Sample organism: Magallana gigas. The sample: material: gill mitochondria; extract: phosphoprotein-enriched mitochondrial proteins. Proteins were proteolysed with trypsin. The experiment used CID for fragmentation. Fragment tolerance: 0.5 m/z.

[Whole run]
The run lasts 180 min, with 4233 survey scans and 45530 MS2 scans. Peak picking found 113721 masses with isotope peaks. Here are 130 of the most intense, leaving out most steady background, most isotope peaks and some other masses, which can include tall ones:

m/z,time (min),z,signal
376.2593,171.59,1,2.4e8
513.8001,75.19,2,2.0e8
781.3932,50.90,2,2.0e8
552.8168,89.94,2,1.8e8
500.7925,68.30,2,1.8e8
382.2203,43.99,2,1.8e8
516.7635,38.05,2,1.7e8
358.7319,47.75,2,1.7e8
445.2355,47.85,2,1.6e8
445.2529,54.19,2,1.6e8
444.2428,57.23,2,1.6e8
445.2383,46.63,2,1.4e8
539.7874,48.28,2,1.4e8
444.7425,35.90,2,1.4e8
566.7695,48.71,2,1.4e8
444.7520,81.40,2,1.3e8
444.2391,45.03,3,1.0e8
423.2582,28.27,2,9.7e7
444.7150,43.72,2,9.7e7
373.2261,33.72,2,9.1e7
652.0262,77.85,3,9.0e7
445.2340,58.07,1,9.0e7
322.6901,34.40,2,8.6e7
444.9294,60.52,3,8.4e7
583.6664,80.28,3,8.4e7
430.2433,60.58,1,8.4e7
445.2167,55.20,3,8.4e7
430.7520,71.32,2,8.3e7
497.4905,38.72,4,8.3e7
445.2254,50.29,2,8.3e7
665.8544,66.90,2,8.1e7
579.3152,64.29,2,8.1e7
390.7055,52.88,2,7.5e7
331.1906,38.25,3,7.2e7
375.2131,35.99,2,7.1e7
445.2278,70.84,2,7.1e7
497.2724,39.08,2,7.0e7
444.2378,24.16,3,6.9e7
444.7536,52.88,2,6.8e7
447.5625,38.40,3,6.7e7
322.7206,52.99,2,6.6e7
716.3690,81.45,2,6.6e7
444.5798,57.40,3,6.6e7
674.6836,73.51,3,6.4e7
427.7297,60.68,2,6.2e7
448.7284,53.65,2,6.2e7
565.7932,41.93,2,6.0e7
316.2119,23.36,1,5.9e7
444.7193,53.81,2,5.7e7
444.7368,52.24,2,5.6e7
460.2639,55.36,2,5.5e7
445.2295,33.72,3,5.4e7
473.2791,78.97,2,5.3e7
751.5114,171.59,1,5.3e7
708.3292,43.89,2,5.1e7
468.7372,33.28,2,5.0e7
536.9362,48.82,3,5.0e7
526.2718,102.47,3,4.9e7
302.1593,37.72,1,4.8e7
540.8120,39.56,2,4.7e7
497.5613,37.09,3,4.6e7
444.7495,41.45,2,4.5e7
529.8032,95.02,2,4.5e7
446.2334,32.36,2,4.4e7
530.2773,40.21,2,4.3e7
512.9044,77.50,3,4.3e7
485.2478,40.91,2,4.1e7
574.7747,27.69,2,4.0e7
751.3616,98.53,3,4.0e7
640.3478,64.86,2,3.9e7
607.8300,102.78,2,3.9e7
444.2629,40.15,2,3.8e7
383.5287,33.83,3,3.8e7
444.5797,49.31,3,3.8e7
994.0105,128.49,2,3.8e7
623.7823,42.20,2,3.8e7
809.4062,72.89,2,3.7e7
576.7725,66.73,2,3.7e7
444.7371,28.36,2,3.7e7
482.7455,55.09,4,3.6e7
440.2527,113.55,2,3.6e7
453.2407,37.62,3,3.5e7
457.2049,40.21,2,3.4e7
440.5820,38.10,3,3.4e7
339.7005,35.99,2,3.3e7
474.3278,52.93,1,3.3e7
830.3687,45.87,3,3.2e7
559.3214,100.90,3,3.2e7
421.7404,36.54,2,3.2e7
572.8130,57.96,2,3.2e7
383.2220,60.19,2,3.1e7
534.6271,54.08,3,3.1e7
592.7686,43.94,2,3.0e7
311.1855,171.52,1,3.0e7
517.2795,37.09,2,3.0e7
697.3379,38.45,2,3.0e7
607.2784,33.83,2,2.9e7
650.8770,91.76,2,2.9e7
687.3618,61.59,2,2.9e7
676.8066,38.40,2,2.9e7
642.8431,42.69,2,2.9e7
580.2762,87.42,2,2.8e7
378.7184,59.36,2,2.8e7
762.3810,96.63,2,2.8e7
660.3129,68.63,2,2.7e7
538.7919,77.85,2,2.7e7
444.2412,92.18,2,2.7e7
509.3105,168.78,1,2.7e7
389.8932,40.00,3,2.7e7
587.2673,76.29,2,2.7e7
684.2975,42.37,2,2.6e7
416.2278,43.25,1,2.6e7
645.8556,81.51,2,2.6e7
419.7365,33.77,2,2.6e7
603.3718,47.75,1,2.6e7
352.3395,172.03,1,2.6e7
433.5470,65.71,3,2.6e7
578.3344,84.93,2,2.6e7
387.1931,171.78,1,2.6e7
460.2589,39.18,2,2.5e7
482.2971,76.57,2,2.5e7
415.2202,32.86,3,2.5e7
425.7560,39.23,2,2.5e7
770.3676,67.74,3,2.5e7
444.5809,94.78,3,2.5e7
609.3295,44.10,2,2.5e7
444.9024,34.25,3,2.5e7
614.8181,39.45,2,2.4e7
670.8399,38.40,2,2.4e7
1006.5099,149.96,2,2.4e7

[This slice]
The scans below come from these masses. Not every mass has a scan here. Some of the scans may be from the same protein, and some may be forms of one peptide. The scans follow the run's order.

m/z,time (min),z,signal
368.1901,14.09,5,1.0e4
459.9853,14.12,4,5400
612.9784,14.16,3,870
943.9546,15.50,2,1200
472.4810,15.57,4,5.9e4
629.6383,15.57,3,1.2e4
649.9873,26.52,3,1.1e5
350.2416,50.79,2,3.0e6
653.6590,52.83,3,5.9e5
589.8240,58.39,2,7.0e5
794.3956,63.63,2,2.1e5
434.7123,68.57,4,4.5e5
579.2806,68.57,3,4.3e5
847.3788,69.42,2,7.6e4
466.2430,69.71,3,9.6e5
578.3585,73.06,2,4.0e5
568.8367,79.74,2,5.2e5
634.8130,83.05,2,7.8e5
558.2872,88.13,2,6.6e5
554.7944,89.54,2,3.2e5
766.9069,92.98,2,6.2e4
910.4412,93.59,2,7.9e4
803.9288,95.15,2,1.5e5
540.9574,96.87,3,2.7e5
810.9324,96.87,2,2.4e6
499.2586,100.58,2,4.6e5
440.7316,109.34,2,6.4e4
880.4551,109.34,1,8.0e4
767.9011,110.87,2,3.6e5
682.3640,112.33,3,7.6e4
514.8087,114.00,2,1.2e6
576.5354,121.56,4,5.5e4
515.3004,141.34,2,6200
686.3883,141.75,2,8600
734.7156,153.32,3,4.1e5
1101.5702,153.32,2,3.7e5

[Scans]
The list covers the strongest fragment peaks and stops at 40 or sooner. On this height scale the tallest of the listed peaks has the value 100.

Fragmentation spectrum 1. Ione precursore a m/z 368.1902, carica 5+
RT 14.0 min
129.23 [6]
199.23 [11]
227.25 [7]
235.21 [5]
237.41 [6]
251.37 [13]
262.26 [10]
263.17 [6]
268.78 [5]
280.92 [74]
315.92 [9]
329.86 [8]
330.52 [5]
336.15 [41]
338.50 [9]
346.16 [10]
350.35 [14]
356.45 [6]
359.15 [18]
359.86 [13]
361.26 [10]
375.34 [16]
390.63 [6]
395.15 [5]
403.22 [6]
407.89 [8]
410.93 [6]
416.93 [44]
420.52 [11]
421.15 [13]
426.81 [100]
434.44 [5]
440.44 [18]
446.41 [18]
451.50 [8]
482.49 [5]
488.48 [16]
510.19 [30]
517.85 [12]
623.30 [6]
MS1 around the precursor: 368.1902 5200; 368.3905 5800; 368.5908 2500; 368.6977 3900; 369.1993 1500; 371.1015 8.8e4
Potential peptides:
#1 HLIHESDSDKDGKLSR (very strong, 99%)
From: Reticulocalbin-3 (CGI_10008850, K1PH89, Magallana gigas)
Fragment ions: y2 (262.26), y3 (375.34), y5++ (280.92), y6++ (338.50), y12+++ (446.41), b5++ (315.92), b7++ (416.93), b9++ (517.85), b11+++ (426.81), b13+++ (488.48), b2 or b4++ (251.37), y9+++ or a3 (336.15)

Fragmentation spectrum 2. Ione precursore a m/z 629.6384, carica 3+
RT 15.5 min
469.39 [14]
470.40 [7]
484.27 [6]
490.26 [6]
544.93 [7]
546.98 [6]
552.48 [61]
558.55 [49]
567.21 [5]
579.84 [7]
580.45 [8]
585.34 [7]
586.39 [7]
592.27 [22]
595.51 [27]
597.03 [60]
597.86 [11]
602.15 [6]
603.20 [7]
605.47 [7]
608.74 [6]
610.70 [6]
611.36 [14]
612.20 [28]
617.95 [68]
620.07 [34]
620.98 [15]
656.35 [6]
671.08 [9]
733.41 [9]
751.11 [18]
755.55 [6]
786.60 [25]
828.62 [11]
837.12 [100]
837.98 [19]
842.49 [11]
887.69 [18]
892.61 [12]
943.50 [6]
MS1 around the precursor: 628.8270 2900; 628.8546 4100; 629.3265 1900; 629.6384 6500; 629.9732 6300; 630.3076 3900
Potential peptides:
#1 LTTAC[+57.0215]HDNLQQDTNKK (very strong, 99%)
From: Elongation factor Ts, mitochondrial (A0A8W8KPA0, Magallana gigas)
Fragment ions: y4 (490.26), y5 (605.47), y6 (733.41), y9++ (544.93), y11++ (671.08), y12++ (751.11), y13++ (786.60), y14++ (837.12), y14+++ (558.55), y15++ (887.69), y15+++ (592.27)

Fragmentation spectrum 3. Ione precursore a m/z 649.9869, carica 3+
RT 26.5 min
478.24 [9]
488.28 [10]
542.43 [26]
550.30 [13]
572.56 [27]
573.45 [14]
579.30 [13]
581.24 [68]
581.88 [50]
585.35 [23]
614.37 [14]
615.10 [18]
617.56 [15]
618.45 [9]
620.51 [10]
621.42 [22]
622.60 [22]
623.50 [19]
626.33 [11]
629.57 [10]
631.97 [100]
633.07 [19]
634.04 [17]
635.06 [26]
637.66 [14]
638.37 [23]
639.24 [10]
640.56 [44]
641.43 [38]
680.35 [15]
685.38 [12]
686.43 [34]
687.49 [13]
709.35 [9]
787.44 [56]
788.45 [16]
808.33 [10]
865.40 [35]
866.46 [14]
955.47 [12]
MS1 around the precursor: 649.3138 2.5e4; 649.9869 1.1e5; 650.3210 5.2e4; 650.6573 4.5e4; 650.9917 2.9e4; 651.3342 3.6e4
Potential peptides:
#1 VKDTEITPAQGQTTDSEK (very strong, 99%)
From: Vacuolar protein sorting-associated protein 13A (A0A8W8NVU0, Magallana gigas)
Fragment ions: y4 (478.24), y5 (579.30), y6 (680.35), y7 (808.33), y8 (865.40), y11++ (581.24), y12++ (631.97), b6 (686.43), b7 (787.44), b9 (955.47), b10++ (542.43), b12++ (635.06), b13++ (685.38), b6 isotope (687.49), b7 isotope (788.45)

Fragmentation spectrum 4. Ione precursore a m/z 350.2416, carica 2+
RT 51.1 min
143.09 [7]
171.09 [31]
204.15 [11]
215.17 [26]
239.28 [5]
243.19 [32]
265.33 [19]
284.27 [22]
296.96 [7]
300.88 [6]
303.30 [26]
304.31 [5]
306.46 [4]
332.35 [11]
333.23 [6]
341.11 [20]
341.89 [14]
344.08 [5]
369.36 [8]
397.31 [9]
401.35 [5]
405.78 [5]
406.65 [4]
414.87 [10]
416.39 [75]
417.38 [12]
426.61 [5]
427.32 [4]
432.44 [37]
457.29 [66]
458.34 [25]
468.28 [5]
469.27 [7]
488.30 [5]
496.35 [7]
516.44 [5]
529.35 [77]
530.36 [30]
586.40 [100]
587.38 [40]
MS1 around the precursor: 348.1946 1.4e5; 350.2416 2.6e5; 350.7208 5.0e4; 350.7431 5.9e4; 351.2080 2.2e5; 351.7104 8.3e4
Potential peptides:
#1 LGIIVGK (very strong, 99%)
From: Reticulocalbin-3 (CGI_10008850, K1PH89, Magallana gigas)
Fragment ions: y2 (204.15), y3 (303.30), y4 (416.39), y5 (529.35), y5++ (265.33), y6 (586.40), b2 (171.09), b3 (284.27), b4 (397.31), b5 (496.35), a2 (143.09), precursor-H2O++ (341.11), y4 isotope (417.38), y5 isotope (530.36), y6 isotope (587.38)

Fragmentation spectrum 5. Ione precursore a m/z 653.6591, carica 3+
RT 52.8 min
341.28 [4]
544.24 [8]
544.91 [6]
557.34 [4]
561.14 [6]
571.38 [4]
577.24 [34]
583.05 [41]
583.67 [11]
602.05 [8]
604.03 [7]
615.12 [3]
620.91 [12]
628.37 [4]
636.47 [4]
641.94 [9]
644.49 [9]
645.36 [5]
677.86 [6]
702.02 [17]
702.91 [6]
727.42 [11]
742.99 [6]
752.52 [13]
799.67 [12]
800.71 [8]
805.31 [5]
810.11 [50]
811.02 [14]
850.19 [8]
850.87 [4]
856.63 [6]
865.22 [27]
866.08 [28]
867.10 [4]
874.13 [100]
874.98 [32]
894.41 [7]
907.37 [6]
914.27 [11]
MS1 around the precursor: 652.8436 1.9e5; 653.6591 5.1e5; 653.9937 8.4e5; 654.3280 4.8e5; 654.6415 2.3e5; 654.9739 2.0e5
Potential peptides:
#1 VIQDTSIDPVESERNEK (very strong, 99%)
From: methylcrotonoyl-CoA carboxylase (CGI_10020786, K1QJ46, Magallana gigas)
Fragment ions: y9++ (544.24), y10++ (602.05), y12++ (702.02), y13++ (752.52), y14++ (810.11), y15++ (874.13), y15+++ (583.05), y16+++ (620.91), b3 (341.28), b5 (557.34), b6 (644.49)

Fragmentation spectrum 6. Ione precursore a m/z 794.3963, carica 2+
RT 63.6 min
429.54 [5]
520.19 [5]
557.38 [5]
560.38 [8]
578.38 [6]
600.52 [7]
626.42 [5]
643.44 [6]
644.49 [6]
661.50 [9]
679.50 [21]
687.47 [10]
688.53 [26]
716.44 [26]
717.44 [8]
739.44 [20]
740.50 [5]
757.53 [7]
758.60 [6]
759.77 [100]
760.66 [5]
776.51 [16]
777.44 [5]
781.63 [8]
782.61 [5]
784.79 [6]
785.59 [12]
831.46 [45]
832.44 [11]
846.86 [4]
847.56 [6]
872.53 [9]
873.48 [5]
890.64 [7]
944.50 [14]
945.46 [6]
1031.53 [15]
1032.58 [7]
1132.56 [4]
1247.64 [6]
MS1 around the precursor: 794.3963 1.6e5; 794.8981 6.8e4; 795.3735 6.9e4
Potential peptides:
#1 VIQDTSIDPVESER (very strong, 99%)
From: methylcrotonoyl-CoA carboxylase (CGI_10020786, K1QJ46, Magallana gigas)
Fragment ions: y4 (520.19), y6 (716.44), y7 (831.46), y8 (944.50), y9 (1031.53), y10 (1132.56), y11 (1247.64), y12++ (688.53), b5 (557.38), b7 (757.53), b8 (872.53), y12-H2O++ (679.50), b6-H2O (626.42), b7-H2O (739.44), precursor-H2O++ (785.59), y6 isotope (717.44), y7 isotope (832.44), b8 isotope (873.48), y8 isotope (945.46), y9 isotope (1032.58)

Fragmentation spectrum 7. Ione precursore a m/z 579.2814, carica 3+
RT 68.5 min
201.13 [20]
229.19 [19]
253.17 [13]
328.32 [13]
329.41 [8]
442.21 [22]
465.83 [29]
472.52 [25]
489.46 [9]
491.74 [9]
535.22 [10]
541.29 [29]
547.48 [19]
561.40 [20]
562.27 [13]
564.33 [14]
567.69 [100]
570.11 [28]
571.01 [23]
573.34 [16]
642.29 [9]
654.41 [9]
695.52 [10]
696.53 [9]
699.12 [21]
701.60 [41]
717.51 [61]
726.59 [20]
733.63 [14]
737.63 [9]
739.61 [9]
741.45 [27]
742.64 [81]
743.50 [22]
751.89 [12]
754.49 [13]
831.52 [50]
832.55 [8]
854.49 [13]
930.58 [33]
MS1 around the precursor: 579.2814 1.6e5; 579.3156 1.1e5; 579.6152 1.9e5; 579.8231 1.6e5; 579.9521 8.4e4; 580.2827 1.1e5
Potential peptides:
#1 DHSIEGDKLSWSAYK (very strong, 99%)
From: a variant or close relative of Reticulocalbin-3 (CGI_10008850, K1PH89, Magallana gigas)
Fragment ions: y5 (654.41), y6 (741.45), y7 (854.49), y8++ (491.74), y11++ (642.29), y12++ (699.12), y13++ (742.64), b2 (253.17), b7 (754.49), b5-H2O (564.33), b9-H2O++ or y13-H2O+++ (489.46), precursor-H2O+++ (573.34)

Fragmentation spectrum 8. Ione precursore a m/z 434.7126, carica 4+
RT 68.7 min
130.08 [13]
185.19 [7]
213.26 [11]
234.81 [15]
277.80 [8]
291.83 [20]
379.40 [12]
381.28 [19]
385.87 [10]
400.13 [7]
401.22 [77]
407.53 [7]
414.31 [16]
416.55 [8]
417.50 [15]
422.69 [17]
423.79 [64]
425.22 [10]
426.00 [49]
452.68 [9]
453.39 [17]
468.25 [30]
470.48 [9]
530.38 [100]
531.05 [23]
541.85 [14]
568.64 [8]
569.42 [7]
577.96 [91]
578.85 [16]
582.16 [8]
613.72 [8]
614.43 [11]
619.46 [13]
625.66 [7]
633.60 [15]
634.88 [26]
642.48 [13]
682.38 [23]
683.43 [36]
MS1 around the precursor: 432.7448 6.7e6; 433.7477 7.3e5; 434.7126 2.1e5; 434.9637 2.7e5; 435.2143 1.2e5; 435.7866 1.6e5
Potential peptides:
#1 DHSIEGDKLSWSAYK (strong, 90%)
From: a variant or close relative of Reticulocalbin-3 (CGI_10008850, K1PH89, Magallana gigas)
Fragment ions: y3 (381.28), y4 (468.25), y4++ (234.81), y10++ (577.96), y10+++ (385.87), y11++ (642.48), b4 (453.39), b5 (582.16), b5++ (291.83), b10++ (541.85), b11++ (634.88), b11+++ (423.79), y1-NH3 (130.08)

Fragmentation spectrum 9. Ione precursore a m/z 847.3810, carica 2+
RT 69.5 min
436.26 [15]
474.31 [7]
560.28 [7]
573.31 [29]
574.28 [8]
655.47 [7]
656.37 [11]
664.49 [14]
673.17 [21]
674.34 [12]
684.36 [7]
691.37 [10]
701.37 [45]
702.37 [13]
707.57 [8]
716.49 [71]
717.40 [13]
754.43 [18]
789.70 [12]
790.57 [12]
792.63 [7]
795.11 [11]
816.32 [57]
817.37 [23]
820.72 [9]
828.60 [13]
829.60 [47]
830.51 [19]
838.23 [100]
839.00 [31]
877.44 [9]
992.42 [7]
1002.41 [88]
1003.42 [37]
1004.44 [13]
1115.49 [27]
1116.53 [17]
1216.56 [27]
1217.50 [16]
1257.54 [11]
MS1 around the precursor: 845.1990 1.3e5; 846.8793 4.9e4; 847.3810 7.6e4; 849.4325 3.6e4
Potential peptides:
#1 NFSQTLWDQHC[+57.0215]TR selected as M+1 (very strong, 99%)
From: NADAR domain-containing protein (A0A8W8JEP3, Magallana gigas)
Fragment ions: y3 (436.26), y4 (573.31), y5 (701.37), y6 (816.32), y7 (1002.41), y8 (1115.49), y9 (1216.56), y11++ (716.49), b6 (691.37), b7 (877.44), b8 (992.42), b10 (1257.54), y5-NH3 (684.36), y11-H2O++ (707.57), b5-H2O (560.28), precursor-H2O++ (838.23), y4 isotope (574.28), y5 isotope (702.37), y6 isotope (817.37), y7 isotope (1003.42), y8 isotope (1116.53), y9 isotope (1217.50)

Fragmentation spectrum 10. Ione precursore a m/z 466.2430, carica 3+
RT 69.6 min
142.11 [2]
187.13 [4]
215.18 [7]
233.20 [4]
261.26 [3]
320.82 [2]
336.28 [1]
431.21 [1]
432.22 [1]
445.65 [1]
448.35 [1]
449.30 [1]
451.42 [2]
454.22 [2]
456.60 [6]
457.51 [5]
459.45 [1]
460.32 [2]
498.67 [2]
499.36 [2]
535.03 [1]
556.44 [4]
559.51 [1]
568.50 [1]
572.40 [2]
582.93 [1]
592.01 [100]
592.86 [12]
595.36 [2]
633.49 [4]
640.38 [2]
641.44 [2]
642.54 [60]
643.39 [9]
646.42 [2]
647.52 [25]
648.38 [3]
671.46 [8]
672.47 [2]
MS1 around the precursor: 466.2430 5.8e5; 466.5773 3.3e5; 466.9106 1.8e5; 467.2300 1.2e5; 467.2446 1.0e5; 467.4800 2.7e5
Potential peptides:
#1 ITADNLEAMYKK (strong, 90%)
From: Large ribosomal subunit protein uL18 (CGI_10027192, K1RPF7, Magallana gigas)
Fragment ions: y9++ (556.44), y10++ (592.01), y11++ (642.54), b2 (215.18), y11-H2O++ (633.49), a2 (187.13)

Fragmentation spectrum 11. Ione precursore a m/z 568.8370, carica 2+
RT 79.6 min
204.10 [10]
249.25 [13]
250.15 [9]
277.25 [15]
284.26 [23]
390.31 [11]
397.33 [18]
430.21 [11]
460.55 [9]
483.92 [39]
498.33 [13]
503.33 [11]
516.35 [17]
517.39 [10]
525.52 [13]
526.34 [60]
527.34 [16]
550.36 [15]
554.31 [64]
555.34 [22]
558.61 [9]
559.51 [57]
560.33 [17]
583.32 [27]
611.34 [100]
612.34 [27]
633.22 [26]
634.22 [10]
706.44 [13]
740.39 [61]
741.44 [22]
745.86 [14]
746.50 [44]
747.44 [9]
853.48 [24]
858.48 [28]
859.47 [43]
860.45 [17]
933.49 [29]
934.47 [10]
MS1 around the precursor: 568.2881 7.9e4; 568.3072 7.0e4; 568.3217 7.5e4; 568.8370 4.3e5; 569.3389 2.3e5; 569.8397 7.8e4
Potential peptides:
#1 GILLEGPPGVGK (very strong, 99%)
From: AAA+ ATPase domain-containing protein (A0A8W8NX98, Magallana gigas)
Fragment ions: y2 (204.10), y6 (554.31), y7 (611.34), y8 (740.39), y9 (853.48), y10++ (483.92), b3 (284.26), b4 (397.33), b5 (526.34), b6 (583.32), b10 (933.49), a5 (498.33), precursor-H2O++ (559.51), b5 isotope (527.34), y6 isotope (555.34), y7 isotope (612.34), y8 isotope (741.44), b10 isotope (934.47)

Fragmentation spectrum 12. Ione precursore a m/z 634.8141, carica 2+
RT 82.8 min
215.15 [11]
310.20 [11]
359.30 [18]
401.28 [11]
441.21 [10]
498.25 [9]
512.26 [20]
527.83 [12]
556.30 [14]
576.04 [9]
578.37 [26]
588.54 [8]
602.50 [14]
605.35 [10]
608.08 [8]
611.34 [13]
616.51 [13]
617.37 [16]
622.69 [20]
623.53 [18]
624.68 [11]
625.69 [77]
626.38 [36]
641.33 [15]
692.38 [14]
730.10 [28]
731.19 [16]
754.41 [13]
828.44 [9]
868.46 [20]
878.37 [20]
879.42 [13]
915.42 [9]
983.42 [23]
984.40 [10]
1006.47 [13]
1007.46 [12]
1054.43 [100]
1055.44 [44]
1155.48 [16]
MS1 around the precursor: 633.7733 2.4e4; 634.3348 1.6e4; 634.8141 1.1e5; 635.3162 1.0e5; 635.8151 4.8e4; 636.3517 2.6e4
Relative to scan 10, the neutral mass is about 128.09 Da lighter. Recurring here: that scan's b2. Moved by the same mass, divided by the ion's charge: that scan's y10++ to 527.83 (y9++ here), y11++ to 578.37 (y10++ here).
Potential peptides:
#1 ITADNLEAMYK (very strong, 99%)
From: Large ribosomal subunit protein uL18 (CGI_10027192, K1RPF7, Magallana gigas)
Fragment ions: y2 (310.20), y3 (441.21), y4 (512.26), y5 (641.33), y6 (754.41), y7 (868.46), y8 (983.42), y9 (1054.43), y9++ (527.83), y10 (1155.48), y10++ (578.37), b2 (215.15), b4 (401.28), b8 (828.44), b5-NH3 (498.25), b6-NH3 (611.34), precursor-H2O++ (625.69), y8 isotope (984.40), y9 isotope (1055.44)

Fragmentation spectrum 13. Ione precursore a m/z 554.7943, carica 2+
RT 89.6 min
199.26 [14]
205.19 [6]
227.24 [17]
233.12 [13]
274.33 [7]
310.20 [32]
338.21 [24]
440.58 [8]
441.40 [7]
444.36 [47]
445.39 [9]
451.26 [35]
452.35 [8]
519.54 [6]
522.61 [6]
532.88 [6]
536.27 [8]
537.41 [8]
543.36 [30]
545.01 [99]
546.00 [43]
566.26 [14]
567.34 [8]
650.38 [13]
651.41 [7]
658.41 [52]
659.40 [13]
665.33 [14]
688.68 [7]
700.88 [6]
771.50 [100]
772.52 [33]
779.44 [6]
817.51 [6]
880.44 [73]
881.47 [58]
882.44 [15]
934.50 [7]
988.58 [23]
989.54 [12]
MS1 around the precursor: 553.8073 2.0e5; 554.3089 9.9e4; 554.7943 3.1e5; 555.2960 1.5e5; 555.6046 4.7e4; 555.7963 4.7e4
Potential peptides:
#1 C[+71.0371]YLDVGLVR (moderate, 70%)
From: Large ribosomal subunit protein uL18 (CGI_10027192, K1RPF7, Magallana gigas), if the peptide is right
Fragment ions: y2 (274.33), y4 (444.36), y5 (543.36), y6 (658.41), y7 (771.50), b2 (338.21), b3 (451.26), b4 (566.26), b5 (665.33), b7-H2O (817.51), a2 (310.20), y4 isotope (445.39), b3 isotope (452.35), y6 isotope (659.40), y7 isotope (772.52)

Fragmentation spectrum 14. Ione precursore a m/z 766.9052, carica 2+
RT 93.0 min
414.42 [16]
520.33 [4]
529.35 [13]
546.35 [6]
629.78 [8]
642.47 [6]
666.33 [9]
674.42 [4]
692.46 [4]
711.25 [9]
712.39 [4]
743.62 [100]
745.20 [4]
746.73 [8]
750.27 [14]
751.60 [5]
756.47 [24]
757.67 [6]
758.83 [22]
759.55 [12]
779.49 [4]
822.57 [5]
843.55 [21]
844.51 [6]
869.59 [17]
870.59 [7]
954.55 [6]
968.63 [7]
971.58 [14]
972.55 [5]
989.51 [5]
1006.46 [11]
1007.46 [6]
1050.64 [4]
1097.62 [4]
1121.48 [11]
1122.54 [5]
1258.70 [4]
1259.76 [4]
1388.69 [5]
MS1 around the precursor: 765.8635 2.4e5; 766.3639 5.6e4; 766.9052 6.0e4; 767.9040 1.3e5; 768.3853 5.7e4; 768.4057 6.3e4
Potential peptides:
#1 NRPDIDQLTGYLK (weak, 60%)
From: Enoyl-[acyl-carrier-protein] reductase, mitochondrial (A0A8W8JBB1, Magallana gigas), if the peptide is right
Fragment ions: y9 (1050.64), b6 (711.25), precursor-NH3++ (758.83), b6 isotope (712.39)

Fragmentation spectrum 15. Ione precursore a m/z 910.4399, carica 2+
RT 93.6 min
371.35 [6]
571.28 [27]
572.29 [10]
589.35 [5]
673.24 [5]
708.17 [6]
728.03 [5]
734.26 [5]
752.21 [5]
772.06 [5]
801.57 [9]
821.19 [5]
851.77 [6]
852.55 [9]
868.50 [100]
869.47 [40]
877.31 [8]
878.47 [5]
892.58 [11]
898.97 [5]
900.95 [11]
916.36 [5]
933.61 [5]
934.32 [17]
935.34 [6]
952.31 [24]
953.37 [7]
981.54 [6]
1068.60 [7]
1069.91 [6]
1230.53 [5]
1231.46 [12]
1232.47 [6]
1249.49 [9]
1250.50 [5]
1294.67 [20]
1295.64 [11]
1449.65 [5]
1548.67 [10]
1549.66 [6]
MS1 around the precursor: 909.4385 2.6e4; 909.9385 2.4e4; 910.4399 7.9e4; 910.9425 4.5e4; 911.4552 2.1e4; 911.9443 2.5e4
Potential peptides:
#1 SMM[+15.9949]C[+57.0215]PESIPTVSIVPR (moderate, 80%)
#2 SM[+15.9949]MC[+57.0215]PESIPTVSIVPR (very weak, 15%)
From: NADAR domain-containing protein (A0A8W8JEP3, Magallana gigas)
Fragment ions for the leading candidate: y3 (371.35), y5 (571.28), y8 (868.50), y9 (981.54), y10 (1068.60), y12 (1294.67), y13++ (728.03), y14++ (801.57), b6 (752.21), b8 (952.31), b11 (1249.49), b13 (1449.65), b14 (1548.67), b6-H2O (734.26), b7-H2O (821.19), b8-H2O (934.32), b11-H2O (1231.46), y5 isotope (572.29), y8 isotope (869.47), b8 isotope (953.37), b11 isotope (1250.50), y12 isotope (1295.64), b14 isotope (1549.66)

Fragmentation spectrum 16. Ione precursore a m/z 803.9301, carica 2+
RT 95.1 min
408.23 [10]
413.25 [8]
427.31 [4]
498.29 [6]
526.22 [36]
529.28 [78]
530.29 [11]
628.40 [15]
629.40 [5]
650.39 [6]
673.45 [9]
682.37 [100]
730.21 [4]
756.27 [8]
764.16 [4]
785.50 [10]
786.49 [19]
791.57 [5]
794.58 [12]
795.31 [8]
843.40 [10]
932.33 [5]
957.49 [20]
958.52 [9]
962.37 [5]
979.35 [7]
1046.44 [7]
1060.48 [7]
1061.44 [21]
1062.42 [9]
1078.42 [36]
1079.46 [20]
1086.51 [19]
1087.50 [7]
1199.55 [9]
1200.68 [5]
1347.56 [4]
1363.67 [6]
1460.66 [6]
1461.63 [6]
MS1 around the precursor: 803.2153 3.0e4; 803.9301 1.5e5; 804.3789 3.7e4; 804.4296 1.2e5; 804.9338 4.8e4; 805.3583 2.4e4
Potential peptides:
#1 MLYLENSQVPTALK (very strong, 99%)
From: Enoyl-[acyl-carrier-protein] reductase, mitochondrial (A0A8W8JBB1, Magallana gigas)
Fragment ions: y5 (529.28), y6 (628.40), y7 (756.27), y8 (843.40), y9 (957.49), y10 (1086.51), y11 (1199.55), y12++ (682.37), b3 (408.23), b5 (650.39), b6 (764.16), b8 (979.35), b9 (1078.42), b12 (1347.56), b13 (1460.66), y8-H2O++ (413.25), b8-NH3 (962.37), b9-H2O (1060.48), b9-NH3 (1061.44), y5 isotope (530.29), y6 isotope (629.40), y9 isotope (958.52), b9-NH3 isotope (1062.42), b9 isotope (1079.46), y10 isotope (1087.50), y11 isotope (1200.68), b13 isotope (1461.63)

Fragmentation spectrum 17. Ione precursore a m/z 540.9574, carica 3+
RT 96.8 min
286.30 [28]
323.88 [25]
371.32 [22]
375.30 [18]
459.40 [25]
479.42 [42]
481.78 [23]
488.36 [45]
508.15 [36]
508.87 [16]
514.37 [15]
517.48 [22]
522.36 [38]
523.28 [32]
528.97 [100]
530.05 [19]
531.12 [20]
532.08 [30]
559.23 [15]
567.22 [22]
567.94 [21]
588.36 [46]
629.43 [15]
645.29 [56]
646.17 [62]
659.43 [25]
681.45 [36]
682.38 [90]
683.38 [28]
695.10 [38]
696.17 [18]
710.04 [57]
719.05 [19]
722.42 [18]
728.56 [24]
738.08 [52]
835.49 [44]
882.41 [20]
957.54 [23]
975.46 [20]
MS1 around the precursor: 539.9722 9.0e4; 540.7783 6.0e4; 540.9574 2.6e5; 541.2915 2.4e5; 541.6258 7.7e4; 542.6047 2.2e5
Potential peptides:
#1 LAFNTVGGDSATNILK (strong, 90%)
From: Enoyl-[acyl-carrier-protein] reductase, mitochondrial (A0A8W8JBB1, Magallana gigas)
Fragment ions: y5 (588.36), y6 (659.43), y10 (975.46), y10++ (488.36), y13++ (645.29), y14++ (719.05), b6 (646.17), b6++ (323.88), b10++ (481.78), b11++ (517.48), b12++ (567.94), b14++ (681.45), b15++ (738.08), b11-H2O++ (508.15)

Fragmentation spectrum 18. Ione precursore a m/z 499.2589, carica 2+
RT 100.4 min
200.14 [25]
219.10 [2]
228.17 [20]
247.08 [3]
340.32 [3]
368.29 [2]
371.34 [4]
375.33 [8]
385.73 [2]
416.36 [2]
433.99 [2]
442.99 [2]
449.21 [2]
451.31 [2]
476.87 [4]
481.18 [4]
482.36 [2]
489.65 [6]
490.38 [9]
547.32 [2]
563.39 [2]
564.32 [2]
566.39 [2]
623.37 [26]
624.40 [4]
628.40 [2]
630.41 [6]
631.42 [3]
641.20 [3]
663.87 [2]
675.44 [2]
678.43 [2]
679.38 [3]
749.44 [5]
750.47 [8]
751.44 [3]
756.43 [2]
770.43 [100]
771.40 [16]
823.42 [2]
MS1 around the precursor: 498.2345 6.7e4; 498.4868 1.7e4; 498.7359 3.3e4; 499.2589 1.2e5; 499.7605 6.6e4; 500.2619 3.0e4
Potential peptides:
#1 GGLFVDSFR (very weak, 25%)
From: DNA-(apurinic or apyrimidinic site) endonuclease (CGI_10023374, K1QBB0, Magallana gigas), if the peptide is right
Fragment ions: y5 (623.37), y6 (770.43), b3 (228.17), b4 (375.33), b8 (823.42), a3 (200.14), precursor-H2O++ (490.38), y5 isotope (624.40), y6 isotope (771.40)

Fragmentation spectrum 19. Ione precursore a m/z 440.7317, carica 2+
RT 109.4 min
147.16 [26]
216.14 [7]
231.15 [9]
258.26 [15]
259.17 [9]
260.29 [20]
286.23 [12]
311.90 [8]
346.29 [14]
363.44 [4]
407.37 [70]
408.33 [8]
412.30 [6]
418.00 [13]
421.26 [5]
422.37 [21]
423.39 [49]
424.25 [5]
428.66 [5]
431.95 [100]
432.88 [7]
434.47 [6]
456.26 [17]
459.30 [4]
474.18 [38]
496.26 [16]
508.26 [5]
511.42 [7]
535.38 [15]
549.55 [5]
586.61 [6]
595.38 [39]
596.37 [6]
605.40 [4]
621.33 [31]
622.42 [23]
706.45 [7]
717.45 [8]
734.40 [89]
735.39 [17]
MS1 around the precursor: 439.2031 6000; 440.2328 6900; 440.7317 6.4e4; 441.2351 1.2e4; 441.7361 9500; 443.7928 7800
Potential peptides:
#1 [-17.0265]-QFSQFIK (very strong, 98%)
From: Large ribosomal subunit protein uL18 (CGI_10027192, K1RPF7, Magallana gigas)
Fragment ions: y1 (147.16), y2 (260.29), y3 (407.37), y4 (535.38), y5 (622.42), y5++ (311.90), b2 (259.17), b3 (346.29), b4 (474.18), b5 (621.33), b6 (734.40), y5-NH3 (605.40), b4-H2O (456.26), b6-NH3 (717.45), a2 (231.15), a6 (706.45), precursor-H2O++ (431.95), y3 isotope (408.33), b6 isotope (735.39)

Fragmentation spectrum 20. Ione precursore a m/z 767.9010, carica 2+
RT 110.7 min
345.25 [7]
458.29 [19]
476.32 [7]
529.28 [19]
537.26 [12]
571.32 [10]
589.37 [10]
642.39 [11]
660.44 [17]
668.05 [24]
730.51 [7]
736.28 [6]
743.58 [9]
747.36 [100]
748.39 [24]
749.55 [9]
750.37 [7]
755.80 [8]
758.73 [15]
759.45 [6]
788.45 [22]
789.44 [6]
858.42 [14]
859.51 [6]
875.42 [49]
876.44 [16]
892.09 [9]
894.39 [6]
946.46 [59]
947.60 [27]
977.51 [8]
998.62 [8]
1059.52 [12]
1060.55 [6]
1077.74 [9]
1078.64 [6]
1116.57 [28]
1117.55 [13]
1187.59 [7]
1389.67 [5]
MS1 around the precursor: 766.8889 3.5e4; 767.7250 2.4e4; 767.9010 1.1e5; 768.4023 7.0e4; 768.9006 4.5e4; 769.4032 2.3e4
Potential peptides:
#1 ISFAGLAQPISDGMK (very strong, 99%)
From: NADH-ubiquinone oxidoreductase chain 1 (Q9T7K1, Magallana gigas)
Fragment ions: y5 (537.26), y7 (747.36), y8 (875.42), y9 (946.46), y10 (1059.52), y11 (1116.57), y12 (1187.59), y13++ (668.05), b5 (476.32), b6 (589.37), b7 (660.44), b8 (788.45), b10 (998.62), y8-NH3 (858.42), b5-H2O (458.29), b6-H2O (571.32), b7-H2O (642.39), precursor-H2O++ (758.73), y7 isotope (748.39), b8 isotope (789.44), y8-NH3 isotope (859.51), y8 isotope (876.44), y9 isotope (947.60), y10 isotope (1060.55), y11 isotope (1117.55)

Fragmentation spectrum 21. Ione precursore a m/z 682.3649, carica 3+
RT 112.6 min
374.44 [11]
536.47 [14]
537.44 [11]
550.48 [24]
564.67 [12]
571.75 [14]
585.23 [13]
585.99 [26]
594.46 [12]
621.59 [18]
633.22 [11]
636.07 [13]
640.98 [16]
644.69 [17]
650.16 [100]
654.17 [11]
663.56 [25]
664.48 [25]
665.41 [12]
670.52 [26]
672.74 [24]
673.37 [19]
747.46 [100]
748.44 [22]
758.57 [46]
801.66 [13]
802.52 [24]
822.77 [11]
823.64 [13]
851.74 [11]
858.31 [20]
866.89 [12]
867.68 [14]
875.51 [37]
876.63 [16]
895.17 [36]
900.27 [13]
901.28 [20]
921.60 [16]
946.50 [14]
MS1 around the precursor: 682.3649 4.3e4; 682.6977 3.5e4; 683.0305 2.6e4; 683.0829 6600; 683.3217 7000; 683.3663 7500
Against scan 20, the neutral mass is about 510.29 Da heavier. The peaks in common include scan 20's y7, y8 and y9.
Potential peptides:
#1 LGPDKISFAGLAQPISDGMK (strong, 90%)
From: NADH-ubiquinone oxidoreductase chain 1 (Q9T7K1, Magallana gigas)
Fragment ions: y7 (747.46), y7++ (374.44), y8 (875.51), y9 (946.50), y12++ (594.46), b13++ or y6 (650.16), b8 or y8-NH3 (858.31), y7 isotope (748.44), y8 isotope (876.63)

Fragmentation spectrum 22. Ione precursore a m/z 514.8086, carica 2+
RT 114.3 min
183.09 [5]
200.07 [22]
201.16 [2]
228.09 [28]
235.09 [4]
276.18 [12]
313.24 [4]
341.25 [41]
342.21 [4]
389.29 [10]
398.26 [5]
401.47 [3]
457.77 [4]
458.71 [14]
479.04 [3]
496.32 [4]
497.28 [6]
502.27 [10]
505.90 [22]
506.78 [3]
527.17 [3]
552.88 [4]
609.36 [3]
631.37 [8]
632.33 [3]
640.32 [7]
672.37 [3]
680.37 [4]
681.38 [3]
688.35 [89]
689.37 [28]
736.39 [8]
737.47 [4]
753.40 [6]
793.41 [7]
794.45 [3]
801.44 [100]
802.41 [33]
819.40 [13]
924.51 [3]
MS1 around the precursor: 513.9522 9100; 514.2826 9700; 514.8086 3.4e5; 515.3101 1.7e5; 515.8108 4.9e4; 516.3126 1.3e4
Potential peptides:
#1 NLLGEILTR (very strong, 99%)
From: NADAR domain-containing protein (A0A8W8JEP3, Magallana gigas)
Fragment ions: y2 (276.18), y3 (389.29), y4 (502.27), y5 (631.37), y6 (688.35), y7 (801.44), y8++ (457.77), b2 (228.09), b3 (341.25), b4 (398.26), b5 (527.17), b6 (640.32), b7 (753.40), b7-NH3 (736.39), a2 (200.07), a3 (313.24), precursor-H2O++ (505.90), y5 isotope (632.33), y6 isotope (689.37), b7-NH3 isotope (737.47), y7 isotope (802.41)

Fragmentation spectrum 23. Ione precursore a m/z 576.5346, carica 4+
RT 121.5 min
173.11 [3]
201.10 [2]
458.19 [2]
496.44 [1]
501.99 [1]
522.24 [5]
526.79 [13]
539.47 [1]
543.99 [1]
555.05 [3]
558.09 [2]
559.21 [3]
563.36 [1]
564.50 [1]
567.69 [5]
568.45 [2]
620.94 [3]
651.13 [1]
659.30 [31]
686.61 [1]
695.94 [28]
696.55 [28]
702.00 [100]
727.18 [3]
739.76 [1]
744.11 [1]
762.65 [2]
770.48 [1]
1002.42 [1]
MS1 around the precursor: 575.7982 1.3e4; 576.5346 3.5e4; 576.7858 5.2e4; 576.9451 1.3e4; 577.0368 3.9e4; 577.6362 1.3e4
Potential peptides:
#1 SLQDEDEDAFKKQFSQFIK (strong, 90%)
From: Large ribosomal subunit protein uL18 (CGI_10027192, K1RPF7, Magallana gigas)
Fragment ions: y15+++ (620.94), y16+++ (659.30), y17+++ (702.00), b2 (201.10), a2 (173.11)

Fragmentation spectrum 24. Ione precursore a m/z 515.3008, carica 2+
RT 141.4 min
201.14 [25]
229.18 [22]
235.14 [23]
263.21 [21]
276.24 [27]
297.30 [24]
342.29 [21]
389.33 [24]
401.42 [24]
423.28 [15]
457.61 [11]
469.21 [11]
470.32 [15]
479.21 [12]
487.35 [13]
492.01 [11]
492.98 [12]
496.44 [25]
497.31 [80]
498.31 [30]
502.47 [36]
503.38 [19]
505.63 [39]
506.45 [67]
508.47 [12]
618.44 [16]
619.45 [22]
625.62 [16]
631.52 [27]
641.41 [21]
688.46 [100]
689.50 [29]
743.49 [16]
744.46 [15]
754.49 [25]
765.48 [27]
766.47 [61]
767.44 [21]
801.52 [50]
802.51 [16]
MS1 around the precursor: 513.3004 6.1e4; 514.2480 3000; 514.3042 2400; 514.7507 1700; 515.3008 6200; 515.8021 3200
Compared with scan 22, the neutral mass is about 0.98 Da heavier. Shared peaks include that scan's y2, y3, y4, y5, y6 and y7.
Potential peptides:
#1 N[+0.9840]LLGEILTR (very strong, 98%)
From: NADAR domain-containing protein (A0A8W8JEP3, Magallana gigas)
Fragment ions: y2 (276.24), y3 (389.33), y4 (502.47), y5 (631.52), y6 (688.46), y7 (801.52), y7++ (401.42), b2 (229.18), b3 (342.29), b6 (641.41), b7 (754.49), a2 (201.14), precursor-H2O++ (506.45), y6 isotope (689.50), y7 isotope (802.51)

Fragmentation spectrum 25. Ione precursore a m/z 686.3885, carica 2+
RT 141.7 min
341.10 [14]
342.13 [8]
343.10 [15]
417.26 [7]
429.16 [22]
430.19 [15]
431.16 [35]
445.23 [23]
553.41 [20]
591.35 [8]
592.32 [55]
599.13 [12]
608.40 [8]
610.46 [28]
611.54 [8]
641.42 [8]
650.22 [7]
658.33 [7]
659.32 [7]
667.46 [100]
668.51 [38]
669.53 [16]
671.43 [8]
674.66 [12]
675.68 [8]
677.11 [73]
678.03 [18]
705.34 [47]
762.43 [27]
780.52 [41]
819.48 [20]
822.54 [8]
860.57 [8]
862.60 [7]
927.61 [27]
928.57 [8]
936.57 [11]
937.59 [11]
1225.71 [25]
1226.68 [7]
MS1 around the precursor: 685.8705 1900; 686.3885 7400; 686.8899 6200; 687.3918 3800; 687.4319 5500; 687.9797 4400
Potential peptides:
#1 [-17.0265]-QGYIFLGGPPLVK (very strong, 99%)
From: methylcrotonoyl-CoA carboxylase (CGI_10020786, K1QJ46, Magallana gigas)
Fragment ions: y5 (553.41), y6 (610.46), y7 (667.46), y8 (780.52), y9 (927.61), b4 (445.23), b5 (592.32), b6 (705.34), b7 (762.43), b8 (819.48), b12 (1225.71), a4 (417.26), precursor-H2O++ (677.11), y6 isotope (611.54), y7 isotope (668.51), y9 isotope (928.57), b12 isotope (1226.68)

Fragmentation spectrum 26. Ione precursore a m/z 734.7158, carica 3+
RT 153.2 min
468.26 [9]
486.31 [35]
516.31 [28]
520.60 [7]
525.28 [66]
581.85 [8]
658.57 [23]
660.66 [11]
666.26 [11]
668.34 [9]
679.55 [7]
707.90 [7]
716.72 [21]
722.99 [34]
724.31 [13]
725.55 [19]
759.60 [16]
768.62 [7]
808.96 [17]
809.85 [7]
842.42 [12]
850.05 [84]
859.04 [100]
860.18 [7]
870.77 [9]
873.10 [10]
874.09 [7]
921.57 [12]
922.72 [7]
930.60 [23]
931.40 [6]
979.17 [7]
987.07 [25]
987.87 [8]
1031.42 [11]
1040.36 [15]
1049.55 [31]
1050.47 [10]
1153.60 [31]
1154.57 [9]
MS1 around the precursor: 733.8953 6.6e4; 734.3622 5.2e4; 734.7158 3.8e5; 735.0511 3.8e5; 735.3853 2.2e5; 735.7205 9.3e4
Potential peptides:
#1 VSSLVPGDWVIPAGTGFGTWR (strong, 90%)
From: Enoyl-[acyl-carrier-protein] reductase, mitochondrial (A0A8W8JBB1, Magallana gigas)
Fragment ions: y5 (666.26), y6 (722.99), y10 (1049.55), y10++ (525.28), y11++ (581.85), y13++ (724.31), y16++ (859.04), b5 (486.31), b10 (1040.36), b10++ (520.60), b11 (1153.60), b17++ (842.42), b18++ (870.77), b19++ (921.57), y10-H2O++ (516.31), y16-H2O++ (850.05), b5-H2O (468.26), y10 isotope (1050.47), b11 isotope (1154.57)

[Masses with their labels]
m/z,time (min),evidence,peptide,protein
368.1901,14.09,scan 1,HLIHESDSDKDGKLSR,Reticulocalbin-3 (K1PH89)
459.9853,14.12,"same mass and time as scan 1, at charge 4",HLIHESDSDKDGKLSR,Reticulocalbin-3 (K1PH89)
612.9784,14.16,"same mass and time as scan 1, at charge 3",HLIHESDSDKDGKLSR,Reticulocalbin-3 (K1PH89)
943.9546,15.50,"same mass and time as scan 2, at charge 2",LTTAC[+57.0215]HDNLQQDTNKK,"Elongation factor Ts, mitochondrial (A0A8W8KPA0)"
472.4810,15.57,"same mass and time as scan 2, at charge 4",LTTAC[+57.0215]HDNLQQDTNKK,"Elongation factor Ts, mitochondrial (A0A8W8KPA0)"
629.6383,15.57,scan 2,LTTAC[+57.0215]HDNLQQDTNKK,"Elongation factor Ts, mitochondrial (A0A8W8KPA0)"
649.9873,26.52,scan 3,VKDTEITPAQGQTTDSEK,Vacuolar protein sorting-associated protein 13A (A0A8W8NVU0)
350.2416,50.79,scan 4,LGIIVGK,Reticulocalbin-3 (K1PH89)
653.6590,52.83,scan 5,VIQDTSIDPVESERNEK,methylcrotonoyl-CoA carboxylase (K1QJ46)
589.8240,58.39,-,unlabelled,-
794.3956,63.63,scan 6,VIQDTSIDPVESER,methylcrotonoyl-CoA carboxylase (K1QJ46)
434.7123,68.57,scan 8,DHSIEGDKLSWSAYK,a variant or close relative of Reticulocalbin-3 (K1PH89)
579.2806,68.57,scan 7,DHSIEGDKLSWSAYK,a variant or close relative of Reticulocalbin-3 (K1PH89)
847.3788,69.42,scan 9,NFSQTLWDQHC[+57.0215]TR selected as M+1,NADAR domain-containing protein (A0A8W8JEP3)
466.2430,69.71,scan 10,ITADNLEAMYKK,Large ribosomal subunit protein uL18 (K1RPF7)
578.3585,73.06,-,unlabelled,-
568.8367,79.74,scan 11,GILLEGPPGVGK,AAA+ ATPase domain-containing protein (A0A8W8NX98)
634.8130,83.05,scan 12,ITADNLEAMYK,Large ribosomal subunit protein uL18 (K1RPF7)
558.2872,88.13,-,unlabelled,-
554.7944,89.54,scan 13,C[+71.0371]YLDVGLVR (uncertain),"Large ribosomal subunit protein uL18 (K1RPF7), if the peptide is right"
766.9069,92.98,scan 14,NRPDIDQLTGYLK (uncertain),"Enoyl-[acyl-carrier-protein] reductase, mitochondrial (A0A8W8JBB1), if the peptide is right"
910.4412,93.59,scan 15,SMM[+15.9949]C[+57.0215]PESIPTVSIVPR (site uncertain),NADAR domain-containing protein (A0A8W8JEP3)
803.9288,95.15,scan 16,MLYLENSQVPTALK,"Enoyl-[acyl-carrier-protein] reductase, mitochondrial (A0A8W8JBB1)"
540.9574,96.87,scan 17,LAFNTVGGDSATNILK,"Enoyl-[acyl-carrier-protein] reductase, mitochondrial (A0A8W8JBB1)"
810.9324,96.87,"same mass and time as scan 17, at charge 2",LAFNTVGGDSATNILK,"Enoyl-[acyl-carrier-protein] reductase, mitochondrial (A0A8W8JBB1)"
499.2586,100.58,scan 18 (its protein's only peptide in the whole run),GGLFVDSFR (only a guess),"DNA-(apurinic or apyrimidinic site) endonuclease (K1QBB0), if the peptide is right (rests on one peptide)"
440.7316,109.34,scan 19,[-17.0265]-QFSQFIK,Large ribosomal subunit protein uL18 (K1RPF7)
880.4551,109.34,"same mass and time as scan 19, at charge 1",[-17.0265]-QFSQFIK,Large ribosomal subunit protein uL18 (K1RPF7)
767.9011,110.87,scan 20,ISFAGLAQPISDGMK,NADH-ubiquinone oxidoreductase chain 1 (Q9T7K1)
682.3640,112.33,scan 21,LGPDKISFAGLAQPISDGMK,NADH-ubiquinone oxidoreductase chain 1 (Q9T7K1)
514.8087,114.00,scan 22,NLLGEILTR,NADAR domain-containing protein (A0A8W8JEP3)
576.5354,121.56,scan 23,SLQDEDEDAFKKQFSQFIK,Large ribosomal subunit protein uL18 (K1RPF7)
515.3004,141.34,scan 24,N[+0.9840]LLGEILTR,NADAR domain-containing protein (A0A8W8JEP3)
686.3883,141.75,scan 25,[-17.0265]-QGYIFLGGPPLVK,methylcrotonoyl-CoA carboxylase (K1QJ46)
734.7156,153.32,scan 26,VSSLVPGDWVIPAGTGFGTWR,"Enoyl-[acyl-carrier-protein] reductase, mitochondrial (A0A8W8JBB1)"
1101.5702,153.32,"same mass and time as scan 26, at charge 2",VSSLVPGDWVIPAGTGFGTWR,"Enoyl-[acyl-carrier-protein] reductase, mitochondrial (A0A8W8JBB1)"

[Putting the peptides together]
- Scans 1, 4, 7 and 8: 3 peptides of Reticulocalbin-3 (CGI_10008850, K1PH89, Magallana gigas) or of its close relatives.
- Scans 5, 6 and 25: 3 peptides of methylcrotonoyl-CoA carboxylase (CGI_10020786, K1QJ46, Magallana gigas). These scans cover residues 46-62 and 248-260 of its 612 residues.
- Scans 9, 15, 22 and 24: 3 peptides of NADAR domain-containing protein (A0A8W8JEP3, Magallana gigas). These scans cover residues 38-53, 410-422 and 481-489 of its 498 residues.
- Scans 10, 12, 19 and 23: 4 peptides of Large ribosomal subunit protein uL18 (CGI_10027192, K1RPF7, Magallana gigas). These scans cover residues 420-438 and 441-452 of its 508 residues. Scan 13 may belong here too.
- Scans 16, 17 and 26: 3 peptides of Enoyl-[acyl-carrier-protein] reductase, mitochondrial (A0A8W8JBB1, Magallana gigas). These scans cover residues 11-24, 74-94 and 215-230 of its 334 residues. Scan 14 may belong here too.
- Scans 20 and 21: 2 peptides of NADH-ubiquinone oxidoreductase chain 1 (Q9T7K1, Magallana gigas). These scans cover residues 67-86 of its 340 residues.